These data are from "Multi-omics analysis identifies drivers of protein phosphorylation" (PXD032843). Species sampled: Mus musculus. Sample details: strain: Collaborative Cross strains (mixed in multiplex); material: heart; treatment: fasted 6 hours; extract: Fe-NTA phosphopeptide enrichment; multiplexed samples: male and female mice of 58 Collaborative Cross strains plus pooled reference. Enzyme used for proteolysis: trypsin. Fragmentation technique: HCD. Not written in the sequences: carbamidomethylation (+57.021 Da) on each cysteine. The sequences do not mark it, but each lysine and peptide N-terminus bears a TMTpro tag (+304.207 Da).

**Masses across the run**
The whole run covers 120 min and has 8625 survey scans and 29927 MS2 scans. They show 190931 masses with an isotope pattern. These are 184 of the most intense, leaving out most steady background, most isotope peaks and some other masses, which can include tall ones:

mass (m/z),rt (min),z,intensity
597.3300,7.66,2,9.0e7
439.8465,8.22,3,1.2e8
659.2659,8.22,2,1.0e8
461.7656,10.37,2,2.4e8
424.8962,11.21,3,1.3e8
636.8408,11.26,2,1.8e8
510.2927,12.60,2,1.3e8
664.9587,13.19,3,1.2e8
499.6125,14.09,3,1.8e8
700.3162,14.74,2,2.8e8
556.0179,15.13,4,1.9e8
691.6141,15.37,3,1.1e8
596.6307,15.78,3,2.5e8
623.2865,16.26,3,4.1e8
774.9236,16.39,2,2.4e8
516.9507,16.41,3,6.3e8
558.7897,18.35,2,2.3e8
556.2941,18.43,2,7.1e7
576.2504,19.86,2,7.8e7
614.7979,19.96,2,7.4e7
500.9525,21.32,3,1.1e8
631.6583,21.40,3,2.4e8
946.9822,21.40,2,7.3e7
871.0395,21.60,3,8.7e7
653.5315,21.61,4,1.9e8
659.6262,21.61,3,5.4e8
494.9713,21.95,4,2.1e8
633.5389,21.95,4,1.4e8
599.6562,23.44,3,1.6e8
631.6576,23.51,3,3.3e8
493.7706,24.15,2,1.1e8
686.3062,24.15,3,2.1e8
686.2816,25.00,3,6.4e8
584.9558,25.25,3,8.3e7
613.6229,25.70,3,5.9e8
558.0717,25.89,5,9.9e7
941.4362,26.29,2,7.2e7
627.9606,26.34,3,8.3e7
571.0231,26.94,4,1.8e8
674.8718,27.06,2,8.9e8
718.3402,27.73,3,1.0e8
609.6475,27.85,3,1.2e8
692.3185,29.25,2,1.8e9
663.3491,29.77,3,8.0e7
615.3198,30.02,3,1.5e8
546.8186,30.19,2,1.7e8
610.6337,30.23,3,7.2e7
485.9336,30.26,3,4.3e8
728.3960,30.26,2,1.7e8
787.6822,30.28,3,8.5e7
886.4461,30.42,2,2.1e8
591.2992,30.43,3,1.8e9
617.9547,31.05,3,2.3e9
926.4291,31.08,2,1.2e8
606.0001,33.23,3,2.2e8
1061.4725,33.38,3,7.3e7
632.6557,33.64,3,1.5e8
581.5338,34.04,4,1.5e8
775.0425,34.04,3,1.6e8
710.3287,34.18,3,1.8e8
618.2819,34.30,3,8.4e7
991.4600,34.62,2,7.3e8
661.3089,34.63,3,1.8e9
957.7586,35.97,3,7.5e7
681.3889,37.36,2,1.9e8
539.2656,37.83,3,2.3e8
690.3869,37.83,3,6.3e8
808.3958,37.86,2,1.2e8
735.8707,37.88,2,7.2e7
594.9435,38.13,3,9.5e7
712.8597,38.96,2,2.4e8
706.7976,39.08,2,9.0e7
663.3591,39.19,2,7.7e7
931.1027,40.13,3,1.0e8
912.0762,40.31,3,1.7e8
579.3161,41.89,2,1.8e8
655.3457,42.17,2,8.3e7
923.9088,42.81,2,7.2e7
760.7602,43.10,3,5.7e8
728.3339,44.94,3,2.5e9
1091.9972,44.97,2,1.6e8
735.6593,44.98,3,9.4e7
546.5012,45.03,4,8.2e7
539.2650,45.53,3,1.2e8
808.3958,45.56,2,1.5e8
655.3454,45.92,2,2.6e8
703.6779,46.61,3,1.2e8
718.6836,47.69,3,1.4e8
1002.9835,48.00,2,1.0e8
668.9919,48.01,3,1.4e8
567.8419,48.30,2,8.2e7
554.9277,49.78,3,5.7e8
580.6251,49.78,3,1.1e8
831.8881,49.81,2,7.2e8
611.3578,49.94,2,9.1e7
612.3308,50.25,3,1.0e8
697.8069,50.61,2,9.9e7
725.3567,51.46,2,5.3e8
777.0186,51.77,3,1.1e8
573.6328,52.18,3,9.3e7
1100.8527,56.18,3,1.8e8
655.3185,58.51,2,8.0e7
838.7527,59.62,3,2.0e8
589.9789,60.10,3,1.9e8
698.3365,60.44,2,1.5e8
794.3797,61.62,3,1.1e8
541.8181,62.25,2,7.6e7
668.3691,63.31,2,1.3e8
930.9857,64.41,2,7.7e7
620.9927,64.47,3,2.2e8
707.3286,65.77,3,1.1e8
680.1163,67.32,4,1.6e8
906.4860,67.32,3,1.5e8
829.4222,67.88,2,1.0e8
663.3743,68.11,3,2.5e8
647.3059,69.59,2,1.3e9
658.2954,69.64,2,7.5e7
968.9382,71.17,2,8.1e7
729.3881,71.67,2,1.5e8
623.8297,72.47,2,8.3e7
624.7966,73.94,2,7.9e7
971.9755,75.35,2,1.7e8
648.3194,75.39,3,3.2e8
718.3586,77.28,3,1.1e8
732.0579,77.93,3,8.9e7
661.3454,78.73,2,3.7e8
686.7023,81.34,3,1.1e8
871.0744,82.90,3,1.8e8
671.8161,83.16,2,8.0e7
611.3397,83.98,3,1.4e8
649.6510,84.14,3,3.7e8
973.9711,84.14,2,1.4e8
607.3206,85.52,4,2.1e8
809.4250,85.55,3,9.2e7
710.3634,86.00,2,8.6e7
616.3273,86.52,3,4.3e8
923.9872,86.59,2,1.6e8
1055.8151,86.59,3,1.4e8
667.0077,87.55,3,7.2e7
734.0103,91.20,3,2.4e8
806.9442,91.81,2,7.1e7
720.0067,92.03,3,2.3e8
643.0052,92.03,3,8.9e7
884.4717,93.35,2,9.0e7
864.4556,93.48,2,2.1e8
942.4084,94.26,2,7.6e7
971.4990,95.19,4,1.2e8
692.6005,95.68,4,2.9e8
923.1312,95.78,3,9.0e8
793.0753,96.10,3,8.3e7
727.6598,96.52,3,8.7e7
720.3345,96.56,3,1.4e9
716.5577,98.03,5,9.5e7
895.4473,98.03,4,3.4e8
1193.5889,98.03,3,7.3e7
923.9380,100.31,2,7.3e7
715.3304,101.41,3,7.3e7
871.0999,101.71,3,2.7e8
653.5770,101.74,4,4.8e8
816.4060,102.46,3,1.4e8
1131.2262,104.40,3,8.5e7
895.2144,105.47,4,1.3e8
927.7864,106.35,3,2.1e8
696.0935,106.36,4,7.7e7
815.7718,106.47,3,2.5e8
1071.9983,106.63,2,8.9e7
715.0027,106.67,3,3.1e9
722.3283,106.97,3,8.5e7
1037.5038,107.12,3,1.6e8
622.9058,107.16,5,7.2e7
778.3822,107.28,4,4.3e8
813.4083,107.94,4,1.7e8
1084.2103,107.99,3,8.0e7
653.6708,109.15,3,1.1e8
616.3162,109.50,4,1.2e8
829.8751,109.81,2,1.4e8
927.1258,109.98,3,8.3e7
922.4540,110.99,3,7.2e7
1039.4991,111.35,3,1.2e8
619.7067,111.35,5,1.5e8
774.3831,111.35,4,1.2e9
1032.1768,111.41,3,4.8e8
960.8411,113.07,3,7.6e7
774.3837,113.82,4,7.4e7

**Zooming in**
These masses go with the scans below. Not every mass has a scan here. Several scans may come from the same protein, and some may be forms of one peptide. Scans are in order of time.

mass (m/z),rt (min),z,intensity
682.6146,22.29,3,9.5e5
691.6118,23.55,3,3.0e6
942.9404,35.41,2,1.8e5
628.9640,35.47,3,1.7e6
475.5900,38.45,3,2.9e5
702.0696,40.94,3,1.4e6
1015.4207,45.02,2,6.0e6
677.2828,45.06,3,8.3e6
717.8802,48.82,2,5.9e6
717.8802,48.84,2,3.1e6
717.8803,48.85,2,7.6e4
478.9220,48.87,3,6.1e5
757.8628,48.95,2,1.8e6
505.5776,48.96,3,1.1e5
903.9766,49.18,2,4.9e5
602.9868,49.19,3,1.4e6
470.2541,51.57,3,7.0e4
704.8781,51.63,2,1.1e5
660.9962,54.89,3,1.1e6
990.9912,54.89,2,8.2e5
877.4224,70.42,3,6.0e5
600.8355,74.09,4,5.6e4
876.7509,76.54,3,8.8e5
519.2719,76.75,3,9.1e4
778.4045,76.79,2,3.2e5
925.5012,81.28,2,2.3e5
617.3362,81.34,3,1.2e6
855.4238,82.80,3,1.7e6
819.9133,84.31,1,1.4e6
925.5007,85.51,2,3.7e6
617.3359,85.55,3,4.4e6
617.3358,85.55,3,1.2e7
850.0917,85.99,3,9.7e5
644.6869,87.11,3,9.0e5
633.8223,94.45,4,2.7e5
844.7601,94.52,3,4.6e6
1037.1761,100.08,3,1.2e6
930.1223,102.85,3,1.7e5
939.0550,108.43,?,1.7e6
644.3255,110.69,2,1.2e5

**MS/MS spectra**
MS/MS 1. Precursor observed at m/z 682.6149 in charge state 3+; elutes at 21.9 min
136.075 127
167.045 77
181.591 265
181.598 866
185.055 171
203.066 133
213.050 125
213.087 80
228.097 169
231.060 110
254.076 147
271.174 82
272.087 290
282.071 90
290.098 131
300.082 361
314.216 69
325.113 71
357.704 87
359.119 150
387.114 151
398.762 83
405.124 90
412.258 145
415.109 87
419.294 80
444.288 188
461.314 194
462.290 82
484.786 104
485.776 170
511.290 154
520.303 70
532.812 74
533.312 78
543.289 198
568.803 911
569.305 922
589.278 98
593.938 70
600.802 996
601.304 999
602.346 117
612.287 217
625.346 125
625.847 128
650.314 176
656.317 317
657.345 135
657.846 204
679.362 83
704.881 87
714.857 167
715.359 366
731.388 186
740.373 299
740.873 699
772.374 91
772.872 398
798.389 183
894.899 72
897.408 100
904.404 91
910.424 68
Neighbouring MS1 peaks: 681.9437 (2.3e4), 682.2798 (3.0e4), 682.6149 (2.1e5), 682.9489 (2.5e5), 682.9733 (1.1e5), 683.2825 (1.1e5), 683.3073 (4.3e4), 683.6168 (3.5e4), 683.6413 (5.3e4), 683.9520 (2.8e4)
Putative peptide: RPPPAM(+15.99)DDLDDDSDS(+79.97)
Confidence: 0.50
Other candidates: RPPPAM(+15.99)DDLDDDS(+79.97)DS [0.45]
The peaks do not settle the modification site.
From: Prostaglandin E synthase 3 like (Ptges3l, A2A4P5)
Labelled peaks (first sequence): y2-H3PO4+ (203.066); b2-NH3++ (271.174); y3-H3PO4+ (290.098); y4-H3PO4+ (405.124); b5++ (412.258); b1+ (461.314); b6++ (485.776); b7++ (543.289); b8++ (600.802); b8++ 13C (601.304); b9++ (657.345); b9++ 13C (657.846); b10++ (714.857); b11++ (772.374)

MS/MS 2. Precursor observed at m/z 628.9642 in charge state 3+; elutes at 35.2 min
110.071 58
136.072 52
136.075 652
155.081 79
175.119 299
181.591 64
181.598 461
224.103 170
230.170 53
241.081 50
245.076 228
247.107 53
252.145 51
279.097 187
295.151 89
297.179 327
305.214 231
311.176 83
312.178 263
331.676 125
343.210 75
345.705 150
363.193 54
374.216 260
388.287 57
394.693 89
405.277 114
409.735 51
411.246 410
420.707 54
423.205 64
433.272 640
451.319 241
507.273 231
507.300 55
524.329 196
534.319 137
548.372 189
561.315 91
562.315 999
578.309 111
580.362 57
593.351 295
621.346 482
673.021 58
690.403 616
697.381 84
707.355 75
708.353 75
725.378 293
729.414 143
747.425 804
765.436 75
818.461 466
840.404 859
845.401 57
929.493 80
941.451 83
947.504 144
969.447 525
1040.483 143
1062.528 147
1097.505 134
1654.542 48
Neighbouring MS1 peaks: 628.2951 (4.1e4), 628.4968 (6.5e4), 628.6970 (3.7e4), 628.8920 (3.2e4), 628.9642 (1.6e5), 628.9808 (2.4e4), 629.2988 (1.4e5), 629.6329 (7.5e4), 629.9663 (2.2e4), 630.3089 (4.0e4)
Putative peptide: QEYDEAGPS(+79.97)IVHR
Confidence: 0.99
Other candidates: nothing close
From: Actin, aortic smooth muscle (Acta2, P62737) (or a close relative)
Labelled peaks: imm(H) (110.071); imm(Y) (136.075); internal GP (155.081); y1+ (175.119); internal DE (245.076); internal YD (279.097); y2-NH3+ (295.151); y5-H3PO4++ (297.179); intact tag (305.214); y2+ (312.178); y6-H3PO4++ (345.705); y7-H3PO4++ (374.216); y6++ (394.693); a1+ (405.277); y8-H3PO4++ (409.735); y3+ (411.246); y7++ (423.205); b1+ (433.272); y4-NH3+ (507.300); y4+ (524.329); a2+ (534.319); b2+ (562.315); y5-H3PO4+ (593.351); y6-H3PO4+ (690.403); a3+ (697.381); b3-NH3+ (708.353); b3+ (725.378); y7-H3PO4+ (747.425); y8-H3PO4+ (818.461); b4+ (840.404); y7+ (845.401); a5+ (941.451); y9-H3PO4+ (947.504); b5+ (969.447); b6+ (1040.483); y10-H3PO4+ (1062.528); b7+ (1097.505)

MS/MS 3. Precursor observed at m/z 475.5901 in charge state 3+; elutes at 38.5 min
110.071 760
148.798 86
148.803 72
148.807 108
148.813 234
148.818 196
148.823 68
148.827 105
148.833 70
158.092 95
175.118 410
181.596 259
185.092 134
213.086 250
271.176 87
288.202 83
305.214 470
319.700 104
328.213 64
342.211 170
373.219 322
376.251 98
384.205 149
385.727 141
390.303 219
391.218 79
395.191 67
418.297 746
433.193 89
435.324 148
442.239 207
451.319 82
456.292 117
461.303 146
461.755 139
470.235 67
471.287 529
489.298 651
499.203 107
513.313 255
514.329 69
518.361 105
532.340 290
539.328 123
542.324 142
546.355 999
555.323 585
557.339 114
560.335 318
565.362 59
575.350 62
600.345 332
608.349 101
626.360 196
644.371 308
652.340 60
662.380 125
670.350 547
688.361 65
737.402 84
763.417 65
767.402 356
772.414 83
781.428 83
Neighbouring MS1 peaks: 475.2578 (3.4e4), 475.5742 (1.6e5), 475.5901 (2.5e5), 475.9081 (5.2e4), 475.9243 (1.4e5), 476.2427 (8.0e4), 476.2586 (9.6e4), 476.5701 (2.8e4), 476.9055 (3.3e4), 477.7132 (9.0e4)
Putative peptide: LQHSTS(+79.97)VLR
Confidence: 0.60
Other candidates: LQHS(+79.97)TSVLR [0.25]; LQHST(+79.97)SVLR [0.15]
The peaks do not settle the modification site.
From: IQ motif and SEC7 domain-containing protein 1 (Iqsec1, Q8R0S2)
Labelled peaks (first sequence): imm(H) (110.071); y1-NH3+ (158.092); y1+ (175.118); y2-NH3+ (271.176); y2+ (288.202); intact tag (305.214); b3++ (342.211); b4++ (385.727); a1+ (390.303); y7-H3PO4++ (391.218); b1+ (418.297); y4-H3PO4+ (456.292); a2+ (518.361); b2+ (546.355); y5-H3PO4+ (557.339); y6-H3PO4+ (644.371); y7-H3PO4+ (781.428)

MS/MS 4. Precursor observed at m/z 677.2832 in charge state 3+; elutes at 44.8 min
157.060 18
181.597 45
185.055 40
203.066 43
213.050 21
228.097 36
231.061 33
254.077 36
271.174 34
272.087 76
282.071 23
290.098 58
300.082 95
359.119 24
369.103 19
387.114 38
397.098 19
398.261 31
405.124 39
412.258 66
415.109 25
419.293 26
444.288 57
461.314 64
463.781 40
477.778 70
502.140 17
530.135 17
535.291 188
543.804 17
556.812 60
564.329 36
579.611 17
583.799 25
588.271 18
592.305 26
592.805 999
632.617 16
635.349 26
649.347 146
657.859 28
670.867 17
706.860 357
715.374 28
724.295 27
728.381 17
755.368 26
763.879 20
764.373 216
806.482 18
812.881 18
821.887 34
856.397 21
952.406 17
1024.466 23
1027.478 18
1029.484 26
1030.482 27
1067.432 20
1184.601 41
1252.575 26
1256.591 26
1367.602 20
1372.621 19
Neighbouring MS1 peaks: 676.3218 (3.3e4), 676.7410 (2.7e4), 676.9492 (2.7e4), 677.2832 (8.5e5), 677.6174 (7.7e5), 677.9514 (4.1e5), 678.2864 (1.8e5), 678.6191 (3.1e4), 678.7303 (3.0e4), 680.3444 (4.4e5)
Putative peptide: RPPPAMDDLDDDS(+79.97)DS
Confidence: 0.55
Other candidates: RPPPAMDDLDDDSDS(+79.97) [0.40]
The peaks do not settle the modification site.
From: Prostaglandin E synthase 3 like (Ptges3l, A2A4P5)
Labelled peaks (first sequence): y2-H2O+ (203.066); internal DD (231.061); b2-NH3++ (271.174); y3-H3PO4+ (290.098); y4-H3PO4+ (405.124); b5++ (412.258); b1+ (461.314); b6++ (477.778); b7++ (535.291); b8-H2O++ (583.799); b8++ (592.805); b9++ (649.347); b10++ (706.860); b11-H2O++ (755.368); b11++ (764.373); b5-NH3+ (806.482); b12-H2O++ (812.881); b12++ (821.887); b13-H3PO4++ (856.397); b8+ (1184.601)

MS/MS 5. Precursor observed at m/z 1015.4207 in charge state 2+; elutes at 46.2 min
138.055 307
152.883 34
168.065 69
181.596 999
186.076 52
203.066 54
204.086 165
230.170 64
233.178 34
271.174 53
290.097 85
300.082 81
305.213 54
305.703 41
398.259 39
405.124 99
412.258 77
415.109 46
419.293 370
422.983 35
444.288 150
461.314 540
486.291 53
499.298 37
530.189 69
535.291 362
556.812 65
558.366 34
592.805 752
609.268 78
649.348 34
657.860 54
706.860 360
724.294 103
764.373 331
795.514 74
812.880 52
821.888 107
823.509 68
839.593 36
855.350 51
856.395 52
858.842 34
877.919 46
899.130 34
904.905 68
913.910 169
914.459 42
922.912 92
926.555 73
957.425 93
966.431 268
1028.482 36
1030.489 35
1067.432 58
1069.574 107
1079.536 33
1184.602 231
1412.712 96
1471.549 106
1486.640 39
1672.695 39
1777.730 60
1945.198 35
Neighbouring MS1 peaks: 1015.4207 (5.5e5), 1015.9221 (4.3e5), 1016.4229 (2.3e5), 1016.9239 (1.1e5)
Putative peptide: RPPPAMDDLDDDS(+79.97)DS
Confidence: 0.98
Other candidates: nothing close
From: Prostaglandin E synthase 3 like (Ptges3l, A2A4P5)
Labelled peaks: y2-H2O+ (203.066); y3-H3PO4+ (290.097); intact tag (305.213); y4-H3PO4+ (405.124); b1+ (461.314); internal PAMDD (530.189); b7++ (535.291); b2+ (558.366); b8++ (592.805); internal PPPAMD (609.268); b9++ (649.348); b10++ (706.860); b11++ (764.373); a5+ (795.514); b12-H2O++ (812.880); b12++ (821.888); b5+ (823.509); b13-H3PO4++ (856.395); b14-H3PO4++ (913.910); precursor-H3PO4++ (966.431); b7+ (1069.574); b8+ (1184.602); b10+ (1412.712); y14-H3PO4+ (1471.549)

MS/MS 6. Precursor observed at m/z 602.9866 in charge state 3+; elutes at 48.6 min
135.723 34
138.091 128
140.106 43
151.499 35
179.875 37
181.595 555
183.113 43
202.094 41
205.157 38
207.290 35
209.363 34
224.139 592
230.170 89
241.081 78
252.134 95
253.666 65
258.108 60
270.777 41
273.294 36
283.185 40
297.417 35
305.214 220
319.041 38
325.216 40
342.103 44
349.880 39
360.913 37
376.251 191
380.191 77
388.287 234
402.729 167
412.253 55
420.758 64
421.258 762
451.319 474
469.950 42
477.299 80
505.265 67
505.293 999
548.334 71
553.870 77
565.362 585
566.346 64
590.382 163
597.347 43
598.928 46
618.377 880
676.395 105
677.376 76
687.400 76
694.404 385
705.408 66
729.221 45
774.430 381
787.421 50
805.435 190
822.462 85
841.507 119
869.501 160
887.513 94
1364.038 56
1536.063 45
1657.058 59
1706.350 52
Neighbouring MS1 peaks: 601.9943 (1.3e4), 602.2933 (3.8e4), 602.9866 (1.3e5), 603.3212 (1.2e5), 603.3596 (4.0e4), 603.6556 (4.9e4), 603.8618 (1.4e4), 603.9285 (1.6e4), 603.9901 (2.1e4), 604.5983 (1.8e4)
Putative peptide: AEISS(+79.97)IQENK
Confidence: 0.95
Other candidates: nothing close
From: Ankycorbin (Rai14, Q9EP71)
Labelled peaks: internal QE (258.108); y2++ (283.185); intact tag (305.214); b1+ (376.251); y4-H2O++ (402.729); y1+ (451.319); a2+ (477.299); b2+ (505.293); y2-NH3+ (548.334); y2+ (565.362); a3+ (590.382); b3+ (618.377); y3-H2O+ (676.395); y3-NH3+ (677.376); b4-H2O+ (687.400); y3+ (694.404); b4+ (705.408); b5-H3PO4+ (774.430); y4-NH3+ (805.435); y4+ (822.462); b6-H3PO4+ (887.513)

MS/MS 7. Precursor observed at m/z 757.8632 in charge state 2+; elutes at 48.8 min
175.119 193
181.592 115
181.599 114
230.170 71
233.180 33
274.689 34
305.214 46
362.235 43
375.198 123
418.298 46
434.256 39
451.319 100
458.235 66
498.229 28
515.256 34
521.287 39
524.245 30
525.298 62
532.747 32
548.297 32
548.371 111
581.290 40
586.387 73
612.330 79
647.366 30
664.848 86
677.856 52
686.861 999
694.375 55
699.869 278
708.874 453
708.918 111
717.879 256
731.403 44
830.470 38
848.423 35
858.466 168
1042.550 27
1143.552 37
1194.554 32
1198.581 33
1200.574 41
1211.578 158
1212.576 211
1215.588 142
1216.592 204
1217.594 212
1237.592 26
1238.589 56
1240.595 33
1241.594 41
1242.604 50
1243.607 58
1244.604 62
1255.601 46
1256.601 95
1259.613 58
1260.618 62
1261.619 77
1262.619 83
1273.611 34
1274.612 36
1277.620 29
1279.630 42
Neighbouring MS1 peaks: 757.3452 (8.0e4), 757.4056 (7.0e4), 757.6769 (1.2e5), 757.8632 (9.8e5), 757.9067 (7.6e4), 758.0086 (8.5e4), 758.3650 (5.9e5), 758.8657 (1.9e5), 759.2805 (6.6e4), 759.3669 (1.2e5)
Putative peptide: GYSFVTT(+79.97)AER
Confidence: 0.95
Other candidates: nothing close
From: Actin, aortic smooth muscle (Acta2, P62737) (or a close relative)
Labelled peaks: y1+ (175.119); intact tag (305.214); b1+ (362.235); y3+ (375.198); y4-H3PO4+ (458.235); b2+ (525.298); b3+ (612.330); precursor-H3PO4++ (708.874); a5+ (830.470); b5+ (858.466); b7-H3PO4+ (1042.550)

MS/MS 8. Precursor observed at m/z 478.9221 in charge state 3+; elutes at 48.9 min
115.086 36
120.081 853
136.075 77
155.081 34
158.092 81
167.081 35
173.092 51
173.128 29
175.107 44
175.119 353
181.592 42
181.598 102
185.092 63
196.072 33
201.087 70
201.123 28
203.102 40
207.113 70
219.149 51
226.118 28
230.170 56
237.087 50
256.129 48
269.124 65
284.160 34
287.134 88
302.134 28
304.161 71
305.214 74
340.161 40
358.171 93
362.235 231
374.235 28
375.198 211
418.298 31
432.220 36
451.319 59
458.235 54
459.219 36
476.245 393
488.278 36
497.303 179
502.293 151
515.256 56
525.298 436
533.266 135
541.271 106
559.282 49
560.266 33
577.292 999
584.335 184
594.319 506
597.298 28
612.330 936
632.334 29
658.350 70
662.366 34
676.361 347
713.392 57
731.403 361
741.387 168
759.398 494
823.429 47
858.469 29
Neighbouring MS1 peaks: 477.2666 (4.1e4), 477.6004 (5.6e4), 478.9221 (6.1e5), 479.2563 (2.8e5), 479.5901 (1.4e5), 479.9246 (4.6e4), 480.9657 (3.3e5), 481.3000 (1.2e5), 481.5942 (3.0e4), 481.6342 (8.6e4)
Against scan 7, the neutral mass is about 79.97 Da lighter. The peaks in common include that scan's b1+, b2+, b3+, b5+, y1+ and y3+.
Putative peptide: GYSFVTTAER
Confidence: 0.99
Other candidates: nothing close
From: Actin, aortic smooth muscle (Acta2, P62737) (or a close relative)
Labelled peaks: imm(F) (120.081); imm(Y) (136.075); internal TA-H2O (155.081); y1-NH3+ (158.092); internal TA (173.092); internal VT-CO (173.128); internal TT-CO (175.107); y1+ (175.119); internal TT-H2O (185.092); internal AE (201.087); internal VT (201.123); internal TT (203.102); y2-NH3+ (287.134); internal TAE (302.134); y2+ (304.161); intact tag (305.214); y3-NH3+ (358.171); b1+ (362.235); y3+ (375.198); y4-H2O+ (458.235); y4-NH3+ (459.219); y4+ (476.245); a2+ (497.303); b2+ (525.298); y5-H2O+ (559.282); y5-NH3+ (560.266); y5+ (577.292); a3+ (584.335); b3-H2O+ (594.319); b3+ (612.330); y6-H2O+ (658.350); y6+ (676.361); a4+ (731.403); b4-H2O+ (741.387); b4+ (759.398); y7+ (823.429); b5+ (858.469)

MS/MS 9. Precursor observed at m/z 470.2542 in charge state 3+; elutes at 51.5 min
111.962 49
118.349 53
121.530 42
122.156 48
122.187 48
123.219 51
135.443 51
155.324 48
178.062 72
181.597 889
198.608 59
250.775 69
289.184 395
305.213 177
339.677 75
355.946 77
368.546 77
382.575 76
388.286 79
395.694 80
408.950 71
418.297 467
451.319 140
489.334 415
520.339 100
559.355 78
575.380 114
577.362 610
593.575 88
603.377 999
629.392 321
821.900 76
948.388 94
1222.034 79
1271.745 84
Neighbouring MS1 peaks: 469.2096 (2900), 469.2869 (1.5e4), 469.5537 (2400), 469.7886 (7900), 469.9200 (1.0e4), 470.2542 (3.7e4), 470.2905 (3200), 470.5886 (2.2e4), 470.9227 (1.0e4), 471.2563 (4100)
Putative peptide: LANMGS(+79.97)K
Confidence: 0.99
Other candidates: nothing close
From: FERM domain-containing protein 4A (Frmd4a, Q8BIE6)
Labelled peaks: y3-H3PO4++ (289.184); intact tag (305.213); b1+ (418.297); y1+ (451.319); b2+ (489.334); y2-H3PO4+ (520.339); a3+ (575.380); y3-H3PO4+ (577.362); b3+ (603.377)

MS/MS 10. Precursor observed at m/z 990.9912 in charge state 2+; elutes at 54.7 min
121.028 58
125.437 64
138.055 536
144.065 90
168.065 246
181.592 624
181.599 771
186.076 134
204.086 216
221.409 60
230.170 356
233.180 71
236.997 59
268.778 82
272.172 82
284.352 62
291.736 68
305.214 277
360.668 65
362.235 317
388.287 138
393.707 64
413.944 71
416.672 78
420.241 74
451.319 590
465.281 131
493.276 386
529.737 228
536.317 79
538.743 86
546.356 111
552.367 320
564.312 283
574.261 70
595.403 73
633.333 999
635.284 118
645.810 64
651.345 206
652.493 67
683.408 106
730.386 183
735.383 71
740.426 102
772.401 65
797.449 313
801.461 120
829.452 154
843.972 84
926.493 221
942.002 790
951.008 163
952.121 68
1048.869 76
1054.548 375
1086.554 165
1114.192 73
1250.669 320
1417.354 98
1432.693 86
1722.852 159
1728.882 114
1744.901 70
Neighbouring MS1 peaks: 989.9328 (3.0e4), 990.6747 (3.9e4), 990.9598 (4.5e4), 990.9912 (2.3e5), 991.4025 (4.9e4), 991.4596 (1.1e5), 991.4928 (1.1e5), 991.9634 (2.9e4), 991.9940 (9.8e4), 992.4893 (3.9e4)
Putative peptide: GMAS(+79.97)PVGAEGGMTK
Confidence: 0.99
Other candidates: nothing close
From: Nebulin-related-anchoring protein (Nrap, Q80XB4)
Labelled peaks: intact tag (305.214); b1+ (362.235); y1+ (451.319); a2+ (465.281); b2+ (493.276); a3+ (536.317); y2+ (552.367); b3+ (564.312); b4-H3PO4+ (633.333); y3+ (683.408); b5-H3PO4+ (730.386); y4+ (740.426); y5+ (797.449); b6-H3PO4+ (829.452); y6+ (926.493); precursor-H3PO4++ (942.002); y8+ (1054.548); b9-H3PO4+ (1086.554); y10+ (1250.669); b13-H3PO4+ (1432.693)

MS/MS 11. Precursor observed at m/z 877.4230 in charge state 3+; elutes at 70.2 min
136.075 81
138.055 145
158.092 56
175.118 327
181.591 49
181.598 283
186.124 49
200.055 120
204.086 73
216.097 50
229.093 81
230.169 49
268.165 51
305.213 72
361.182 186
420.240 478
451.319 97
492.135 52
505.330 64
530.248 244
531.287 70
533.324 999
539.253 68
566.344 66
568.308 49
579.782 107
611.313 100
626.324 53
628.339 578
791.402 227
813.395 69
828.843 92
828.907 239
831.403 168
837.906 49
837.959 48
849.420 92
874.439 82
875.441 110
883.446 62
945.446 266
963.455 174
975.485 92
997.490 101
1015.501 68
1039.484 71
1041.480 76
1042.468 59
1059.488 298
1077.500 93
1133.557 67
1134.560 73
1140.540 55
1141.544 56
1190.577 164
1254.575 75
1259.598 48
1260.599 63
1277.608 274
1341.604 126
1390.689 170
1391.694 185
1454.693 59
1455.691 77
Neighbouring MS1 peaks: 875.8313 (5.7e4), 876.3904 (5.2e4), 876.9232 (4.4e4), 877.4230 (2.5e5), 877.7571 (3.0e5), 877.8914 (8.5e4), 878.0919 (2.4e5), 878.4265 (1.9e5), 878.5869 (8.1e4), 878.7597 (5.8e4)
Putative peptide: DLY(+79.97)ANNVLSGGTTM(+15.99)YPGIADR picked at isotope +2
Confidence: 0.85
Other candidates: nothing close
From: Actin, aortic smooth muscle (Acta2, P62737) (or a close relative)
Labelled peaks: imm(Y) (136.075); y1-NH3+ (158.092); y1+ (175.118); internal GGT (216.097); internal NN (229.093); internal PGI (268.165); intact tag (305.213); y3+ (361.182); b1+ (420.240); a2+ (505.330); y5+ (531.287); b2+ (533.324); y6-NH3+ (611.313); y6+ (628.339); y7+ (791.402); y8-CH4SO+ (874.439); y8-CH4SO+ 13C (875.441); y9-CH4SO+ (975.485); y9+ (1039.484); y11-CH4SO+ (1133.557); y11-CH4SO+ 13C (1134.560); y10+ (1140.540); y10+ 13C (1141.544); y12-CH4SO+ (1190.577); y12+ (1254.575); y13-CH4SO+ (1277.608); y13+ (1341.604); y14-CH4SO+ (1390.689); y14-CH4SO+ 13C (1391.694); y14+ (1454.693); y14+ 13C (1455.691)

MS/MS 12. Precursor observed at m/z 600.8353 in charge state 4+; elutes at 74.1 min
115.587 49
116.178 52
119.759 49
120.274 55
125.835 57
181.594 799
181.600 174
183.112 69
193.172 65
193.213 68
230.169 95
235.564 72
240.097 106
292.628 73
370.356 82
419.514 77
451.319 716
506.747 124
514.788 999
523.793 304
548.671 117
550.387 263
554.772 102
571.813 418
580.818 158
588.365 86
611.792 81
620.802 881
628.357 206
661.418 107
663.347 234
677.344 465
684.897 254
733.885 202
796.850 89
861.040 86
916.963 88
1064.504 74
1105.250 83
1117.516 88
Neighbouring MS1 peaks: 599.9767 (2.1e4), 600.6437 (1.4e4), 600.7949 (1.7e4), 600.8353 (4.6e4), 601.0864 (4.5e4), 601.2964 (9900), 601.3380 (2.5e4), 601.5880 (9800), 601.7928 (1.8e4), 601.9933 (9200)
Putative peptide: RQS(+79.97)QQLDLLQQQVK
Confidence: 0.90
Other candidates: nothing close
From: Ankycorbin (Rai14, Q9EP71)
Labelled peaks: y1+ (451.319); b5++ (506.747); y2+ (550.387); b6-NH3++ (554.772); b7-H3PO4++ (571.813); b7-H2O++ (611.792); b7++ (620.802); b8-H3PO4++ (628.357); y3-NH3+ (661.418); b8++ (677.344); b9-H3PO4++ (684.897); b9++ (733.885); b12-H2O++ (916.963)

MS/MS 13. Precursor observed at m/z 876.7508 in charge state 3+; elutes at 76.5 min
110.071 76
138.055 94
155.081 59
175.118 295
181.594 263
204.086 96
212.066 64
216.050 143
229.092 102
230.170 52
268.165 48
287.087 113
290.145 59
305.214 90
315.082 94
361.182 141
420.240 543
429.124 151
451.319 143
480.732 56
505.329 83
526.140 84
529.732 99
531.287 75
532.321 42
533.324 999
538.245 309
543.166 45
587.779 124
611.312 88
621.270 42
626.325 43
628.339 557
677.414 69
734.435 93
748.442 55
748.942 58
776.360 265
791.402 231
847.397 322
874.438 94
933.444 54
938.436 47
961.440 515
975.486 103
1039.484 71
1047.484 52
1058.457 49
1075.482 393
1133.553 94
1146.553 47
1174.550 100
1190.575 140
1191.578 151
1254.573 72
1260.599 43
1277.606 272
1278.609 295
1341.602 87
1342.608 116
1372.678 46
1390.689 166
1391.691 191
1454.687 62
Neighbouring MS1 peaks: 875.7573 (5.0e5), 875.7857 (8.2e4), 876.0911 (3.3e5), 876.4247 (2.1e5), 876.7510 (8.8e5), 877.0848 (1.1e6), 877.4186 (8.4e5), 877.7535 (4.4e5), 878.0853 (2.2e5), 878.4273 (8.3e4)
Putative peptide: DLY(+79.97)ANNVLSGGTTM(+15.99)YPGIADR
Confidence: 0.99
Other candidates: nothing close
From: Actin, aortic smooth muscle (Acta2, P62737) (or a close relative)
Labelled peaks: internal PG (155.081); y1+ (175.118); internal NN (229.092); internal PGI (268.165); y2+ (290.145); intact tag (305.214); y3+ (361.182); b1+ (420.240); a2+ (505.329); y5+ (531.287); b2+ (533.324); y6-NH3+ (611.312); y6+ (628.339); b3+ (776.360); y7+ (791.402); b4+ (847.397); y8-CH4SO+ (874.438); y8+ (938.436); b5+ (961.440); y9-CH4SO+ (975.486); y9+ (1039.484); a6+ (1047.484); b6-NH3+ (1058.457); b6+ (1075.482); y11-CH4SO+ (1133.553); a7+ (1146.553); b7+ (1174.550); y12-CH4SO+ (1190.575); y12-CH4SO+ 13C (1191.578); y12+ (1254.573); y13-CH4SO+ (1277.606); y13-CH4SO+ 13C (1278.609); y13+ (1341.602); y13+ 13C (1342.608); y14-CH4SO+ (1390.689); y14-CH4SO+ 13C (1391.691); y14+ (1454.687)

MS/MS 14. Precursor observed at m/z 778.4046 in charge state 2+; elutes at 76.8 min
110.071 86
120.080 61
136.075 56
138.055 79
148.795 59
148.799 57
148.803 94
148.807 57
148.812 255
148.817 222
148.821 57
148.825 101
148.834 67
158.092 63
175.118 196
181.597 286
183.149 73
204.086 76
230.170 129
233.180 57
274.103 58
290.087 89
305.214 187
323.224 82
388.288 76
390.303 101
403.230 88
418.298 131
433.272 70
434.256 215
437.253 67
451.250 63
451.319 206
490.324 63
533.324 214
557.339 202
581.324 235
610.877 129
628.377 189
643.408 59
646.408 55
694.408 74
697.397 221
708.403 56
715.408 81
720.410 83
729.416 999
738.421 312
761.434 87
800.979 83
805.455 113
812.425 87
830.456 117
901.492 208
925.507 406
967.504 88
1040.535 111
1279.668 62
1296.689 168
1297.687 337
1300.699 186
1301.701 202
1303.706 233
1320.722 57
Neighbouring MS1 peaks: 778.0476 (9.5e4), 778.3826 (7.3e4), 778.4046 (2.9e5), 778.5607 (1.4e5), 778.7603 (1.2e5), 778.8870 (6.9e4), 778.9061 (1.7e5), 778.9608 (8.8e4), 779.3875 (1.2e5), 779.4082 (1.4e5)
Putative peptide: LDIDS(+79.97)APITAR
Confidence: 0.99
Other candidates: nothing close
From: Isoform M1 of Pyruvate kinase PKM (Pkm, P52480-2) (or a close relative)
Labelled peaks: y1-NH3+ (158.092); y1+ (175.118); intact tag (305.214); a1+ (390.303); b1+ (418.298); b2+ (533.324); y5+ (557.339); y6+ (628.377); b3+ (646.408); y7-H3PO4+ (697.397); precursor-H3PO4++ (729.416); b4+ (761.434); y8-H3PO4+ (812.425); b5-H3PO4+ (830.456); b6-H3PO4+ (901.492); y9-H3PO4+ (925.507); y10-H3PO4+ (1040.535)

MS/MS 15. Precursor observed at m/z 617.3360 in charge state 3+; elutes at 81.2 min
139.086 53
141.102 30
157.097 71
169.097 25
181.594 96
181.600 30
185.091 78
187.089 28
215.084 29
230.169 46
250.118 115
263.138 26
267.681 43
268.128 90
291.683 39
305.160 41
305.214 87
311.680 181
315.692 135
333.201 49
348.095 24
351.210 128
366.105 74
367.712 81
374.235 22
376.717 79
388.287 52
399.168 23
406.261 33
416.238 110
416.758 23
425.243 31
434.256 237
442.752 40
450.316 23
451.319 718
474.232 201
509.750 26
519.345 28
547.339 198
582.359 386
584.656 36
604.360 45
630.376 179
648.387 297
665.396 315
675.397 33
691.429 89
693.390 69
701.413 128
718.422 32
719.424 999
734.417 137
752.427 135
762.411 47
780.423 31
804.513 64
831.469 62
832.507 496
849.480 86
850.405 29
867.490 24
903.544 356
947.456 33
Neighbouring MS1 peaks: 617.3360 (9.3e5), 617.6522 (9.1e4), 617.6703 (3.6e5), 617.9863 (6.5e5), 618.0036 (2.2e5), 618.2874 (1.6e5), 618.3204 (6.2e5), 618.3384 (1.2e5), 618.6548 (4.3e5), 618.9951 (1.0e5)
Putative peptide: EITALAPST(+79.97)MK
Confidence: 0.95
Other candidates: nothing close
From: Actin, aortic smooth muscle (Acta2, P62737) (or a close relative)
Labelled peaks: internal AP-CO (141.102); internal PS-CO (157.097); internal AP (169.097); internal PS (185.091); y2++ (291.683); intact tag (305.214); y3-H3PO4++ (333.201); internal PST(+79.97)-H2O (348.095); internal PST(+79.97) (366.105); y4-H3PO4++ (376.717); a1+ (406.261); y5-H3PO4++ (425.243); b1+ (434.256); y1+ (451.319); y5++ (474.232); y6++ (509.750); a2+ (519.345); b2+ (547.339); y2+ (582.359); b3-H2O+ (630.376); b3+ (648.387); y3-H3PO4+ (665.396); a4+ (691.429); b4-H2O+ (701.413); b4+ (719.424); y4-H3PO4+ (752.427); a5+ (804.513); b5+ (832.507); y5-H3PO4+ (849.480); y4+ (850.405); b6+ (903.544); y5+ (947.456)

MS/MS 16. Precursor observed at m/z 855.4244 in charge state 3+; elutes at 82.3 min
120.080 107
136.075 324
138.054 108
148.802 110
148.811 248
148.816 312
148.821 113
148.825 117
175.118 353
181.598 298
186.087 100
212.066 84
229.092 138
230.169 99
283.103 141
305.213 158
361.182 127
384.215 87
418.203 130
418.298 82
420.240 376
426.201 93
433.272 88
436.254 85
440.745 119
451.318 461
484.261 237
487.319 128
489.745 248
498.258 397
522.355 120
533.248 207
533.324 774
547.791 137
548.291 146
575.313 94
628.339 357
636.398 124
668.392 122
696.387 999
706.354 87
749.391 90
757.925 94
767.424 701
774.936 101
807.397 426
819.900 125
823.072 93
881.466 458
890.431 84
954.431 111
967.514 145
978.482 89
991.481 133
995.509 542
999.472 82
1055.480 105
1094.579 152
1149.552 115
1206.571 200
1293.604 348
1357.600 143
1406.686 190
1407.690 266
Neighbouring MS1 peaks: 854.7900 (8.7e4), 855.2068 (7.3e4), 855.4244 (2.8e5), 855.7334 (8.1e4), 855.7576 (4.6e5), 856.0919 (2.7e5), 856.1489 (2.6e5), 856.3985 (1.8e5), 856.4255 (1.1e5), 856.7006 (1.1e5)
Against scan 13, the neutral mass is about 63.98 Da lighter. Shared peaks include scan 13's b1+, b2+, y1+, y3+ and y6+.
Putative peptide: DLYANNVLSGGTTM(+31.99)YPGIADR
Confidence: 0.90
Other candidates: nothing close
From: Actin, aortic smooth muscle (Acta2, P62737) (or a close relative)
Labelled peaks: imm(Y) (136.075); y1+ (175.118); internal AN (186.087); internal NN (229.092); intact tag (305.213); y3+ (361.182); b1+ (420.240); b2+ (533.324); y6+ (628.339); a3+ (668.392); b3+ (696.387); b4+ (767.424); b5+ (881.466); y8+ (954.431); a6+ (967.514); b6-NH3+ (978.482); b6+ (995.509); y9+ (1055.480); b7+ (1094.579); y13+ (1357.600)

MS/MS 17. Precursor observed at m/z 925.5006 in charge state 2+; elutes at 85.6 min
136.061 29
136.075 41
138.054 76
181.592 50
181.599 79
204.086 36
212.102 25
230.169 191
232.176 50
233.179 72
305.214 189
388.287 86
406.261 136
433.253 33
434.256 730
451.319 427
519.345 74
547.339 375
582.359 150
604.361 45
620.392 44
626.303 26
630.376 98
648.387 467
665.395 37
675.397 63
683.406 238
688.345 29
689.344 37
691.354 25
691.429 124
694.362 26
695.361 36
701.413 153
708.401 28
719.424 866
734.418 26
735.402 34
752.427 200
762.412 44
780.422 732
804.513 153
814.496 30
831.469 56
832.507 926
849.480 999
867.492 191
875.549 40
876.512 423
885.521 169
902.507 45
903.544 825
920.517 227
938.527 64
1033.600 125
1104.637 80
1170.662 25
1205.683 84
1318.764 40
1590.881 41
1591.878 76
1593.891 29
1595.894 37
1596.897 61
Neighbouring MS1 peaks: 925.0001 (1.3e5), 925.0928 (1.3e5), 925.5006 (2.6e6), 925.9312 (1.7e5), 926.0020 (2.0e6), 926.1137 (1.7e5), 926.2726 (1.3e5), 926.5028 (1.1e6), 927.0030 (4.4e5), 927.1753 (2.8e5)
Same neutral mass as scan 15, in a different charge state, but 4 min later. A modification may sit on another residue here, which would move the fragments between the two sites. Shared peaks include that scan's b1+, b2+, b3+, b4+, b5+, b6+, y1+ and y2+.
Putative peptide: EITALAPS(+79.97)TMK
Confidence: 0.99
Other candidates: nothing close
From: Actin, aortic smooth muscle (Acta2, P62737) (or a close relative)
Labelled peaks: intact tag (305.214); a1+ (406.261); b1+ (434.256); y1+ (451.319); a2+ (519.345); b2+ (547.339); y2+ (582.359); a3+ (620.392); b3-H2O+ (630.376); b3+ (648.387); y3-H2O+ (665.395); y3+ (683.406); a4+ (691.429); b4-H2O+ (701.413); b4+ (719.424); y4-H3PO4+ (752.427); a5+ (804.513); b5-H2O+ (814.496); b5+ (832.507); y5-H3PO4+ (849.480); a6+ (875.549); precursor-H3PO4++ (876.512); b6+ (903.544); y6-H3PO4+ (920.517); y7-H3PO4+ (1033.600); y8-H3PO4+ (1104.637); b9-H3PO4+ (1170.662); y9-H3PO4+ (1205.683); y10-H3PO4+ (1318.764)

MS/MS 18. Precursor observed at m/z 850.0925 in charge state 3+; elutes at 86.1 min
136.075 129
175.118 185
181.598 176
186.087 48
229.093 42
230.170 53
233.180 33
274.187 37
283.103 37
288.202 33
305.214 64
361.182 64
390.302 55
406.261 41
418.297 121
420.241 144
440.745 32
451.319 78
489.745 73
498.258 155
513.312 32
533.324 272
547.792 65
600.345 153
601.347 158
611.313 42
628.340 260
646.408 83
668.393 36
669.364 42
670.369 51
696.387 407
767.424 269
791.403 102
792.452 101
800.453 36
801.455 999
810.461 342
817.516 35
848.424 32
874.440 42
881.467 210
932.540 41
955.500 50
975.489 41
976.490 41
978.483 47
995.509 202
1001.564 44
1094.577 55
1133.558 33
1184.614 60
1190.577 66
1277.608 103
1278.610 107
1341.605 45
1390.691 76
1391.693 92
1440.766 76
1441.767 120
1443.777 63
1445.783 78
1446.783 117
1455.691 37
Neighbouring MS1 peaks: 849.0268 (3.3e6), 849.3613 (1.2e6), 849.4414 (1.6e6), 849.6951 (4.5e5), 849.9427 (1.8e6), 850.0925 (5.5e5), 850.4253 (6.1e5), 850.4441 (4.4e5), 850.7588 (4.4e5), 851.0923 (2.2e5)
Compared with scan 13, the neutral mass is about 79.97 Da lighter. Shared peaks include scan 13's b1+, b2+, y1+, y3+, y6+, y7+ and y13+. Moved by the same mass: that scan's b3+ to 696.387, b4+ to 767.424, b5+ to 881.467, b6+ to 995.509, b7+ to 1094.577.
Putative peptide: DLYANNVLSGGTTM(+15.99)YPGIADR
Confidence: 0.99
Other candidates: nothing close
From: Actin, aortic smooth muscle (Acta2, P62737) (or a close relative)
Labelled peaks: imm(Y) (136.075); y1+ (175.118); intact tag (305.214); y3+ (361.182); b1+ (420.241); b2+ (533.324); y6-NH3+ (611.313); y6+ (628.340); a3+ (668.393); b3+ (696.387); b4+ (767.424); y7+ (791.403); y8-CH4SO+ (874.440); b5+ (881.467); y9-CH4SO+ (975.489); y9-CH4SO+ 13C (976.490); b6-NH3+ (978.483); b6+ (995.509); b7+ (1094.577); y11-CH4SO+ (1133.558); y12-CH4SO+ (1190.577); y13-CH4SO+ (1277.608); y13-CH4SO+ 13C (1278.610); y13+ (1341.605); y14-CH4SO+ (1390.691); y14-CH4SO+ 13C (1391.693)

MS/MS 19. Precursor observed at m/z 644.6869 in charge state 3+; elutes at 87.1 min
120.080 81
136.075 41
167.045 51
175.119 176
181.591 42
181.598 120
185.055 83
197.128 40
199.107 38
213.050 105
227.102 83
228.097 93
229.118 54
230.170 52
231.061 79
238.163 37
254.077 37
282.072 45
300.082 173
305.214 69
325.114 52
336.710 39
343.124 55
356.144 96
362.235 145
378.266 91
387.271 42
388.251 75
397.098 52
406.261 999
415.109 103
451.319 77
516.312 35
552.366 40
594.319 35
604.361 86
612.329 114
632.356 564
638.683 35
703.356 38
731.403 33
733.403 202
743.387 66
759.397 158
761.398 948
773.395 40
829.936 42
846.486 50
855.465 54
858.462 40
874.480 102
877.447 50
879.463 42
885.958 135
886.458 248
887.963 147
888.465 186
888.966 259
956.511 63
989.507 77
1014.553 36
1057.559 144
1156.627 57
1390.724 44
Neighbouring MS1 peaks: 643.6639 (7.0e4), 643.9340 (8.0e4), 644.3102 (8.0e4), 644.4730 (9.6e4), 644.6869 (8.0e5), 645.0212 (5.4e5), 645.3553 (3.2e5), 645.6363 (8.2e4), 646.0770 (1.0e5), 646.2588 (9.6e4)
Relative to scan 8, this peptide measures about 497.29 Da heavier. The peaks in common include that scan's b1+, b3+, b4+, b5+ and y1+.
Putative peptide: GYSFVTTAEREIVR
Confidence: 0.99
Other candidates: nothing close
From: Actin, aortic smooth muscle (Acta2, P62737) (or a close relative)
Labelled peaks: imm(F) (120.080); imm(Y) (136.075); y1+ (175.119); intact tag (305.214); y5++ (336.710); b1+ (362.235); y3+ (387.271); y4+ (516.312); b3-H2O+ (594.319); b3+ (612.329); precursor-H2O+++ (638.683); a4+ (731.403); b4+ (759.397); b11++ (773.395); b12++ (829.936); y7-NH3+ (855.465); b5+ (858.462); b13++ (879.463); y8-NH3+ (956.511); y9-NH3+ (1057.559); y10-NH3+ (1156.627); y12-NH3+ (1390.724)

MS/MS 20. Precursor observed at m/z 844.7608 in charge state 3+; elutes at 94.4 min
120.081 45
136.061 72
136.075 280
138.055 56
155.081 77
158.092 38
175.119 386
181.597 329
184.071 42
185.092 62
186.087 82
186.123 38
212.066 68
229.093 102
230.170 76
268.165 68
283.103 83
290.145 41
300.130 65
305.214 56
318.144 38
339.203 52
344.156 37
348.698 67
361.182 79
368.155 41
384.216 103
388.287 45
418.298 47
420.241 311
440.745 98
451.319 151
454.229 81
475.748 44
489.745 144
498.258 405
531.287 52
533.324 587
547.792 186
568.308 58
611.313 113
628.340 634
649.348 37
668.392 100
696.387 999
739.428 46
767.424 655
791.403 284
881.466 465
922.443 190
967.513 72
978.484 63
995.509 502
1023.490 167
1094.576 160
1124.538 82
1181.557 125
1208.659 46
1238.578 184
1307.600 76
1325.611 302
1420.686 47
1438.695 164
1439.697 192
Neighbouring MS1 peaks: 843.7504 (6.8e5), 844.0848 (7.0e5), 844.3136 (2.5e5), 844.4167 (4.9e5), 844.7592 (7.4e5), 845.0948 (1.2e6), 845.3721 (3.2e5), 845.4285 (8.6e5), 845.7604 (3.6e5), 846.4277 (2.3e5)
Against scan 18, this peptide measures about 16.00 Da lighter. Shared peaks include scan 18's b4+, b5+, b6+, b7+, y1+, y3+, y6+ and y7+. Moved by the same mass: that scan's y13+ to 1325.611.
Putative peptide: DLYANNVLSGGTTMYPGIADR
Confidence: 0.99
Other candidates: nothing close
From: Actin, aortic smooth muscle (Acta2, P62737) (or a close relative)
Labelled peaks: imm(Y) (136.075); internal PG (155.081); y1-NH3+ (158.092); y1+ (175.119); internal AN (186.087); internal NN (229.093); internal PGI (268.165); y2+ (290.145); internal ANN (300.130); intact tag (305.214); internal YPG (318.144); internal PGIA (339.203); y3-NH3+ (344.156); y3+ (361.182); b1+ (420.241); internal PGIAD (454.229); y5+ (531.287); b2+ (533.324); y6-NH3+ (611.313); y6+ (628.340); a3+ (668.392); b3+ (696.387); a4+ (739.428); b4+ (767.424); y7+ (791.403); b5+ (881.466); y8+ (922.443); a6+ (967.513); b6-NH3+ (978.484); b6+ (995.509); y9+ (1023.490); b7+ (1094.576); y10+ (1124.538); y11+ (1181.557); y12+ (1238.578); y13-H2O+ (1307.600); y13+ (1325.611); y14-H2O+ (1420.686); y14+ (1438.695); y14+ 13C (1439.697)

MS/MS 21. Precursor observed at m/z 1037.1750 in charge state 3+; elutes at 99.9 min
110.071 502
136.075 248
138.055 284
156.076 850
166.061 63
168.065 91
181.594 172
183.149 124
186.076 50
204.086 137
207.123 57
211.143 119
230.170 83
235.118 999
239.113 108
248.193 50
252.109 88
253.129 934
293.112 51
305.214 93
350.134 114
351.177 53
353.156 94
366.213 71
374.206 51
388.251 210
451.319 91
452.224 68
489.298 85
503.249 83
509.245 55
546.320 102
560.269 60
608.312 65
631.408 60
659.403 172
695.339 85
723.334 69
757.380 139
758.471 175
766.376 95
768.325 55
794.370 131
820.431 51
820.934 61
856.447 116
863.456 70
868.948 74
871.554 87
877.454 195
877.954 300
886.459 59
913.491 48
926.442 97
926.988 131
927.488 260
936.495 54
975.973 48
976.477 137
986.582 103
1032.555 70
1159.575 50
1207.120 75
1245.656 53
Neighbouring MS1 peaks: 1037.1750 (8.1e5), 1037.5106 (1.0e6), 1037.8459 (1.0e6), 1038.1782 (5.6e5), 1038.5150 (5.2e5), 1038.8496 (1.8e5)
Putative peptide: T(+79.97)TGIVLDSGDGVTHNVPIYEGYALPH
Confidence: 0.80
Other candidates: TT(+79.97)GIVLDSGDGVTHNVPIYEGYALPH [0.15]
The peaks do not settle the modification site.
From: Actin, aortic smooth muscle (Acta2, P62737) (or a close relative)
Labelled peaks (first sequence): imm(H) (110.071); imm(Y) (136.075); y1+ (156.076); internal PI-CO (183.149); internal PI (211.143); y2-H2O+ (235.118); internal TH (239.113); internal HN (252.109); y2+ (253.129); internal YE (293.112); intact tag (305.214); internal YEG (350.134); internal HNV (351.177); internal THN (353.156); y3+ (366.213); internal PIY (374.206); internal VTHN (452.224); b2-H3PO4+ (489.298); internal PIYE (503.249); b3-H3PO4+ (546.320); internal PIYEG (560.269); b4-H3PO4+ (659.403); internal PIYEGY (723.334); b4+ (757.380); b5-H3PO4+ (758.471); b14-H3PO4++ (820.431); b14-H3PO4++ 13C (820.934); b5+ (856.447); b6-H3PO4+ (871.554); b15-H3PO4++ (877.454); b15-H3PO4++ 13C (877.954); b15++ (926.442); b16-H3PO4++ (926.988); b16-H3PO4++ 13C (927.488); b16++ (975.973); b7-H3PO4+ (986.582); y10+ (1159.575); b10-H3PO4+ (1245.656)

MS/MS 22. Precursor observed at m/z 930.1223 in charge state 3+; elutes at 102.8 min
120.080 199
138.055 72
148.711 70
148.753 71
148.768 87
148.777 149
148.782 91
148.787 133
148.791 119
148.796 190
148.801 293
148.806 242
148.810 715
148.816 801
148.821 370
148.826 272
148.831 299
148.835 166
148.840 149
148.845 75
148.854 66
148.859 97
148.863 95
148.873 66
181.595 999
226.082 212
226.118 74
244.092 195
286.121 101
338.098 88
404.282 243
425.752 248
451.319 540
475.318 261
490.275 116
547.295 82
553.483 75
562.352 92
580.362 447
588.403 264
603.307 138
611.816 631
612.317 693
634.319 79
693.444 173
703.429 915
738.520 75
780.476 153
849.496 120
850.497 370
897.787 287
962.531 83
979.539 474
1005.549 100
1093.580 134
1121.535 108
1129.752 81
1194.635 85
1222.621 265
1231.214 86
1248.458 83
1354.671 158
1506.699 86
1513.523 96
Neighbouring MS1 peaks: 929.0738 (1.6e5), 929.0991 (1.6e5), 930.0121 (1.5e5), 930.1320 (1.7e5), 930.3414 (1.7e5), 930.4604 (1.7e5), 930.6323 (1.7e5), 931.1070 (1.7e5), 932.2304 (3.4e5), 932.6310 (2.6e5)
Putative peptide: VALDFENEMATAASSS(+79.97)SLEK
Confidence: 0.70
Other candidates: VALDFENEMATAAS(+79.97)SSSLEK [0.15]; VALDFENEMATAASS(+79.97)SSLEK [0.10]
The peaks do not settle the modification site.
From: Actin, aortic smooth muscle (Acta2, P62737) (or a close relative)
Labelled peaks (first sequence): imm(F) (120.080); b1+ (404.282); y1+ (451.319); b2+ (475.318); y2-H2O+ (562.352); y2+ (580.362); b3+ (588.403); y3+ (693.444); b4+ (703.429); y4+ (780.476); y5-H3PO4+ (849.496); b5+ (850.497); b6+ (979.539); b7+ (1093.580); y7+ (1121.535); a8+ (1194.635); b8+ (1222.621)

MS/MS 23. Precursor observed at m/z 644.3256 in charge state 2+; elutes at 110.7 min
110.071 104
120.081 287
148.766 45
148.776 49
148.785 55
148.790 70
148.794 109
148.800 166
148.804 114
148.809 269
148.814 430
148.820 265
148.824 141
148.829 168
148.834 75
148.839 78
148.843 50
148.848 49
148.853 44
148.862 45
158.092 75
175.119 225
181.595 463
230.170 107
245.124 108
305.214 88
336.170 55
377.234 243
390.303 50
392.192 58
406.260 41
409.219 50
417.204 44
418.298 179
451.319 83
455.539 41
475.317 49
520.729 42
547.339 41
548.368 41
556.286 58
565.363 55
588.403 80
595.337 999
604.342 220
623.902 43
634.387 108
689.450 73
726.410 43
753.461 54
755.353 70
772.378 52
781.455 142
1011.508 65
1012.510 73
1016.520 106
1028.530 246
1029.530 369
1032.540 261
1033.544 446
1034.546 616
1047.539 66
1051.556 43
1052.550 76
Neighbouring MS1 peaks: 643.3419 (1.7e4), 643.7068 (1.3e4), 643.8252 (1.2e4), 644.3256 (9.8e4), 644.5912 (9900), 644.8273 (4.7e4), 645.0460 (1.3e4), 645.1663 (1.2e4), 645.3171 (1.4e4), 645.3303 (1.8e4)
Putative peptide: LFS(+79.97)FFSR
Confidence: 0.99
Other candidates: nothing close
From: RILP-like protein 1 (Rilpl1, Q9JJC6)
Labelled peaks: imm(F) (120.081); y1-NH3+ (158.092); y1+ (175.119); y2-NH3+ (245.124); intact tag (305.214); a1+ (390.303); y3-NH3+ (392.192); y3+ (409.219); b1+ (418.298); y4+ (556.286); b2+ (565.363); precursor-H3PO4++ (595.337); b3-H3PO4+ (634.387); y6-H3PO4+ (772.378); b4-H3PO4+ (781.455)

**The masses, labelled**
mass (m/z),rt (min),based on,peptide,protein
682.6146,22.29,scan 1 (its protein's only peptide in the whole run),RPPPAM(+15.99)DDLDDDSDS(+79.97) (site uncertain),Ptges3l (rests on one peptide)
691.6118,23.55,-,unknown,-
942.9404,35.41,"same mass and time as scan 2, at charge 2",QEYDEAGPS(+79.97)IVHR,Acta2 (or a close relative)
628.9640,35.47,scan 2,QEYDEAGPS(+79.97)IVHR,Acta2 (or a close relative)
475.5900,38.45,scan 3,LQHSTS(+79.97)VLR (site uncertain),Iqsec1
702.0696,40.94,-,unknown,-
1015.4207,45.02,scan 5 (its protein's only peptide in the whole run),RPPPAMDDLDDDS(+79.97)DS,Ptges3l (rests on one peptide)
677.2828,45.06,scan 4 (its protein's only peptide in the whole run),RPPPAMDDLDDDS(+79.97)DS (site uncertain),Ptges3l (rests on one peptide)
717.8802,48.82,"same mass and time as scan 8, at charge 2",GYSFVTTAER,Acta2 (or a close relative)
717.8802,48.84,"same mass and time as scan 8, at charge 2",GYSFVTTAER,Acta2 (or a close relative)
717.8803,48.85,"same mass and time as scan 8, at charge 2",GYSFVTTAER,Acta2 (or a close relative)
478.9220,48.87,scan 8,GYSFVTTAER,Acta2 (or a close relative)
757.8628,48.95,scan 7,GYSFVTT(+79.97)AER,Acta2 (or a close relative)
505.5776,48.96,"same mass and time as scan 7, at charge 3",GYSFVTT(+79.97)AER,Acta2 (or a close relative)
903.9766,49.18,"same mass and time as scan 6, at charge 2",AEISS(+79.97)IQENK,Rai14
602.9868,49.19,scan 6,AEISS(+79.97)IQENK,Rai14
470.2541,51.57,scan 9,LANMGS(+79.97)K,Frmd4a
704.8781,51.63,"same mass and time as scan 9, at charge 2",LANMGS(+79.97)K,Frmd4a
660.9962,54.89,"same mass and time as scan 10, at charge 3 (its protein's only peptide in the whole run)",GMAS(+79.97)PVGAEGGMTK,Nrap (rests on one peptide)
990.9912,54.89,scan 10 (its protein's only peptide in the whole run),GMAS(+79.97)PVGAEGGMTK,Nrap (rests on one peptide)
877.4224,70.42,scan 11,DLY(+79.97)ANNVLSGGTTM(+15.99)YPGIADR picked at isotope +2,Acta2 (or a close relative)
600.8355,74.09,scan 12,RQS(+79.97)QQLDLLQQQVK,Rai14
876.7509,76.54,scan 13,DLY(+79.97)ANNVLSGGTTM(+15.99)YPGIADR,Acta2 (or a close relative)
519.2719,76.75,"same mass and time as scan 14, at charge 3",LDIDS(+79.97)APITAR,Pkm (or a close relative)
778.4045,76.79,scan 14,LDIDS(+79.97)APITAR,Pkm (or a close relative)
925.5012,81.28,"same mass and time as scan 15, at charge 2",EITALAPST(+79.97)MK,Acta2 (or a close relative)
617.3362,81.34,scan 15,EITALAPST(+79.97)MK,Acta2 (or a close relative)
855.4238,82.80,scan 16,DLYANNVLSGGTTM(+31.99)YPGIADR,Acta2 (or a close relative)
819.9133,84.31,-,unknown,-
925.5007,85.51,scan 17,EITALAPS(+79.97)TMK,Acta2 (or a close relative)
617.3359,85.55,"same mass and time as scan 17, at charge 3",EITALAPS(+79.97)TMK,Acta2 (or a close relative)
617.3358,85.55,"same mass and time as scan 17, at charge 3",EITALAPS(+79.97)TMK,Acta2 (or a close relative)
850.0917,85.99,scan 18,DLYANNVLSGGTTM(+15.99)YPGIADR,Acta2 (or a close relative)
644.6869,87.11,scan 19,GYSFVTTAEREIVR,Acta2 (or a close relative)
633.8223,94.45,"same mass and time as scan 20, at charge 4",DLYANNVLSGGTTMYPGIADR,Acta2 (or a close relative)
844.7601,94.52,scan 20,DLYANNVLSGGTTMYPGIADR,Acta2 (or a close relative)
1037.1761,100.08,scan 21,T(+79.97)TGIVLDSGDGVTHNVPIYEGYALPH (site uncertain),Acta2 (or a close relative)
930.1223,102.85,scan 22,VALDFENEMATAASSS(+79.97)SLEK (site uncertain),Acta2 (or a close relative)
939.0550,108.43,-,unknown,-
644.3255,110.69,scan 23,LFS(+79.97)FFSR,Rilpl1

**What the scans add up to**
- Scans 2, 7, 8, 11, 13, 15, 16, 17, 18, 19, 20, 21 and 22: 7 peptides of Actin, aortic smooth muscle (Acta2, P62737). These scans cover residues 150-175, 199-212, 221-240, 294-314, 318-328 and 362-374 of its 377 residues. Each could also come from a close relative.
- Scans 6 and 12: 2 peptides of Ankycorbin (Rai14, Q9EP71). These scans cover residues 314-323 and 912-925 of its 979 residues.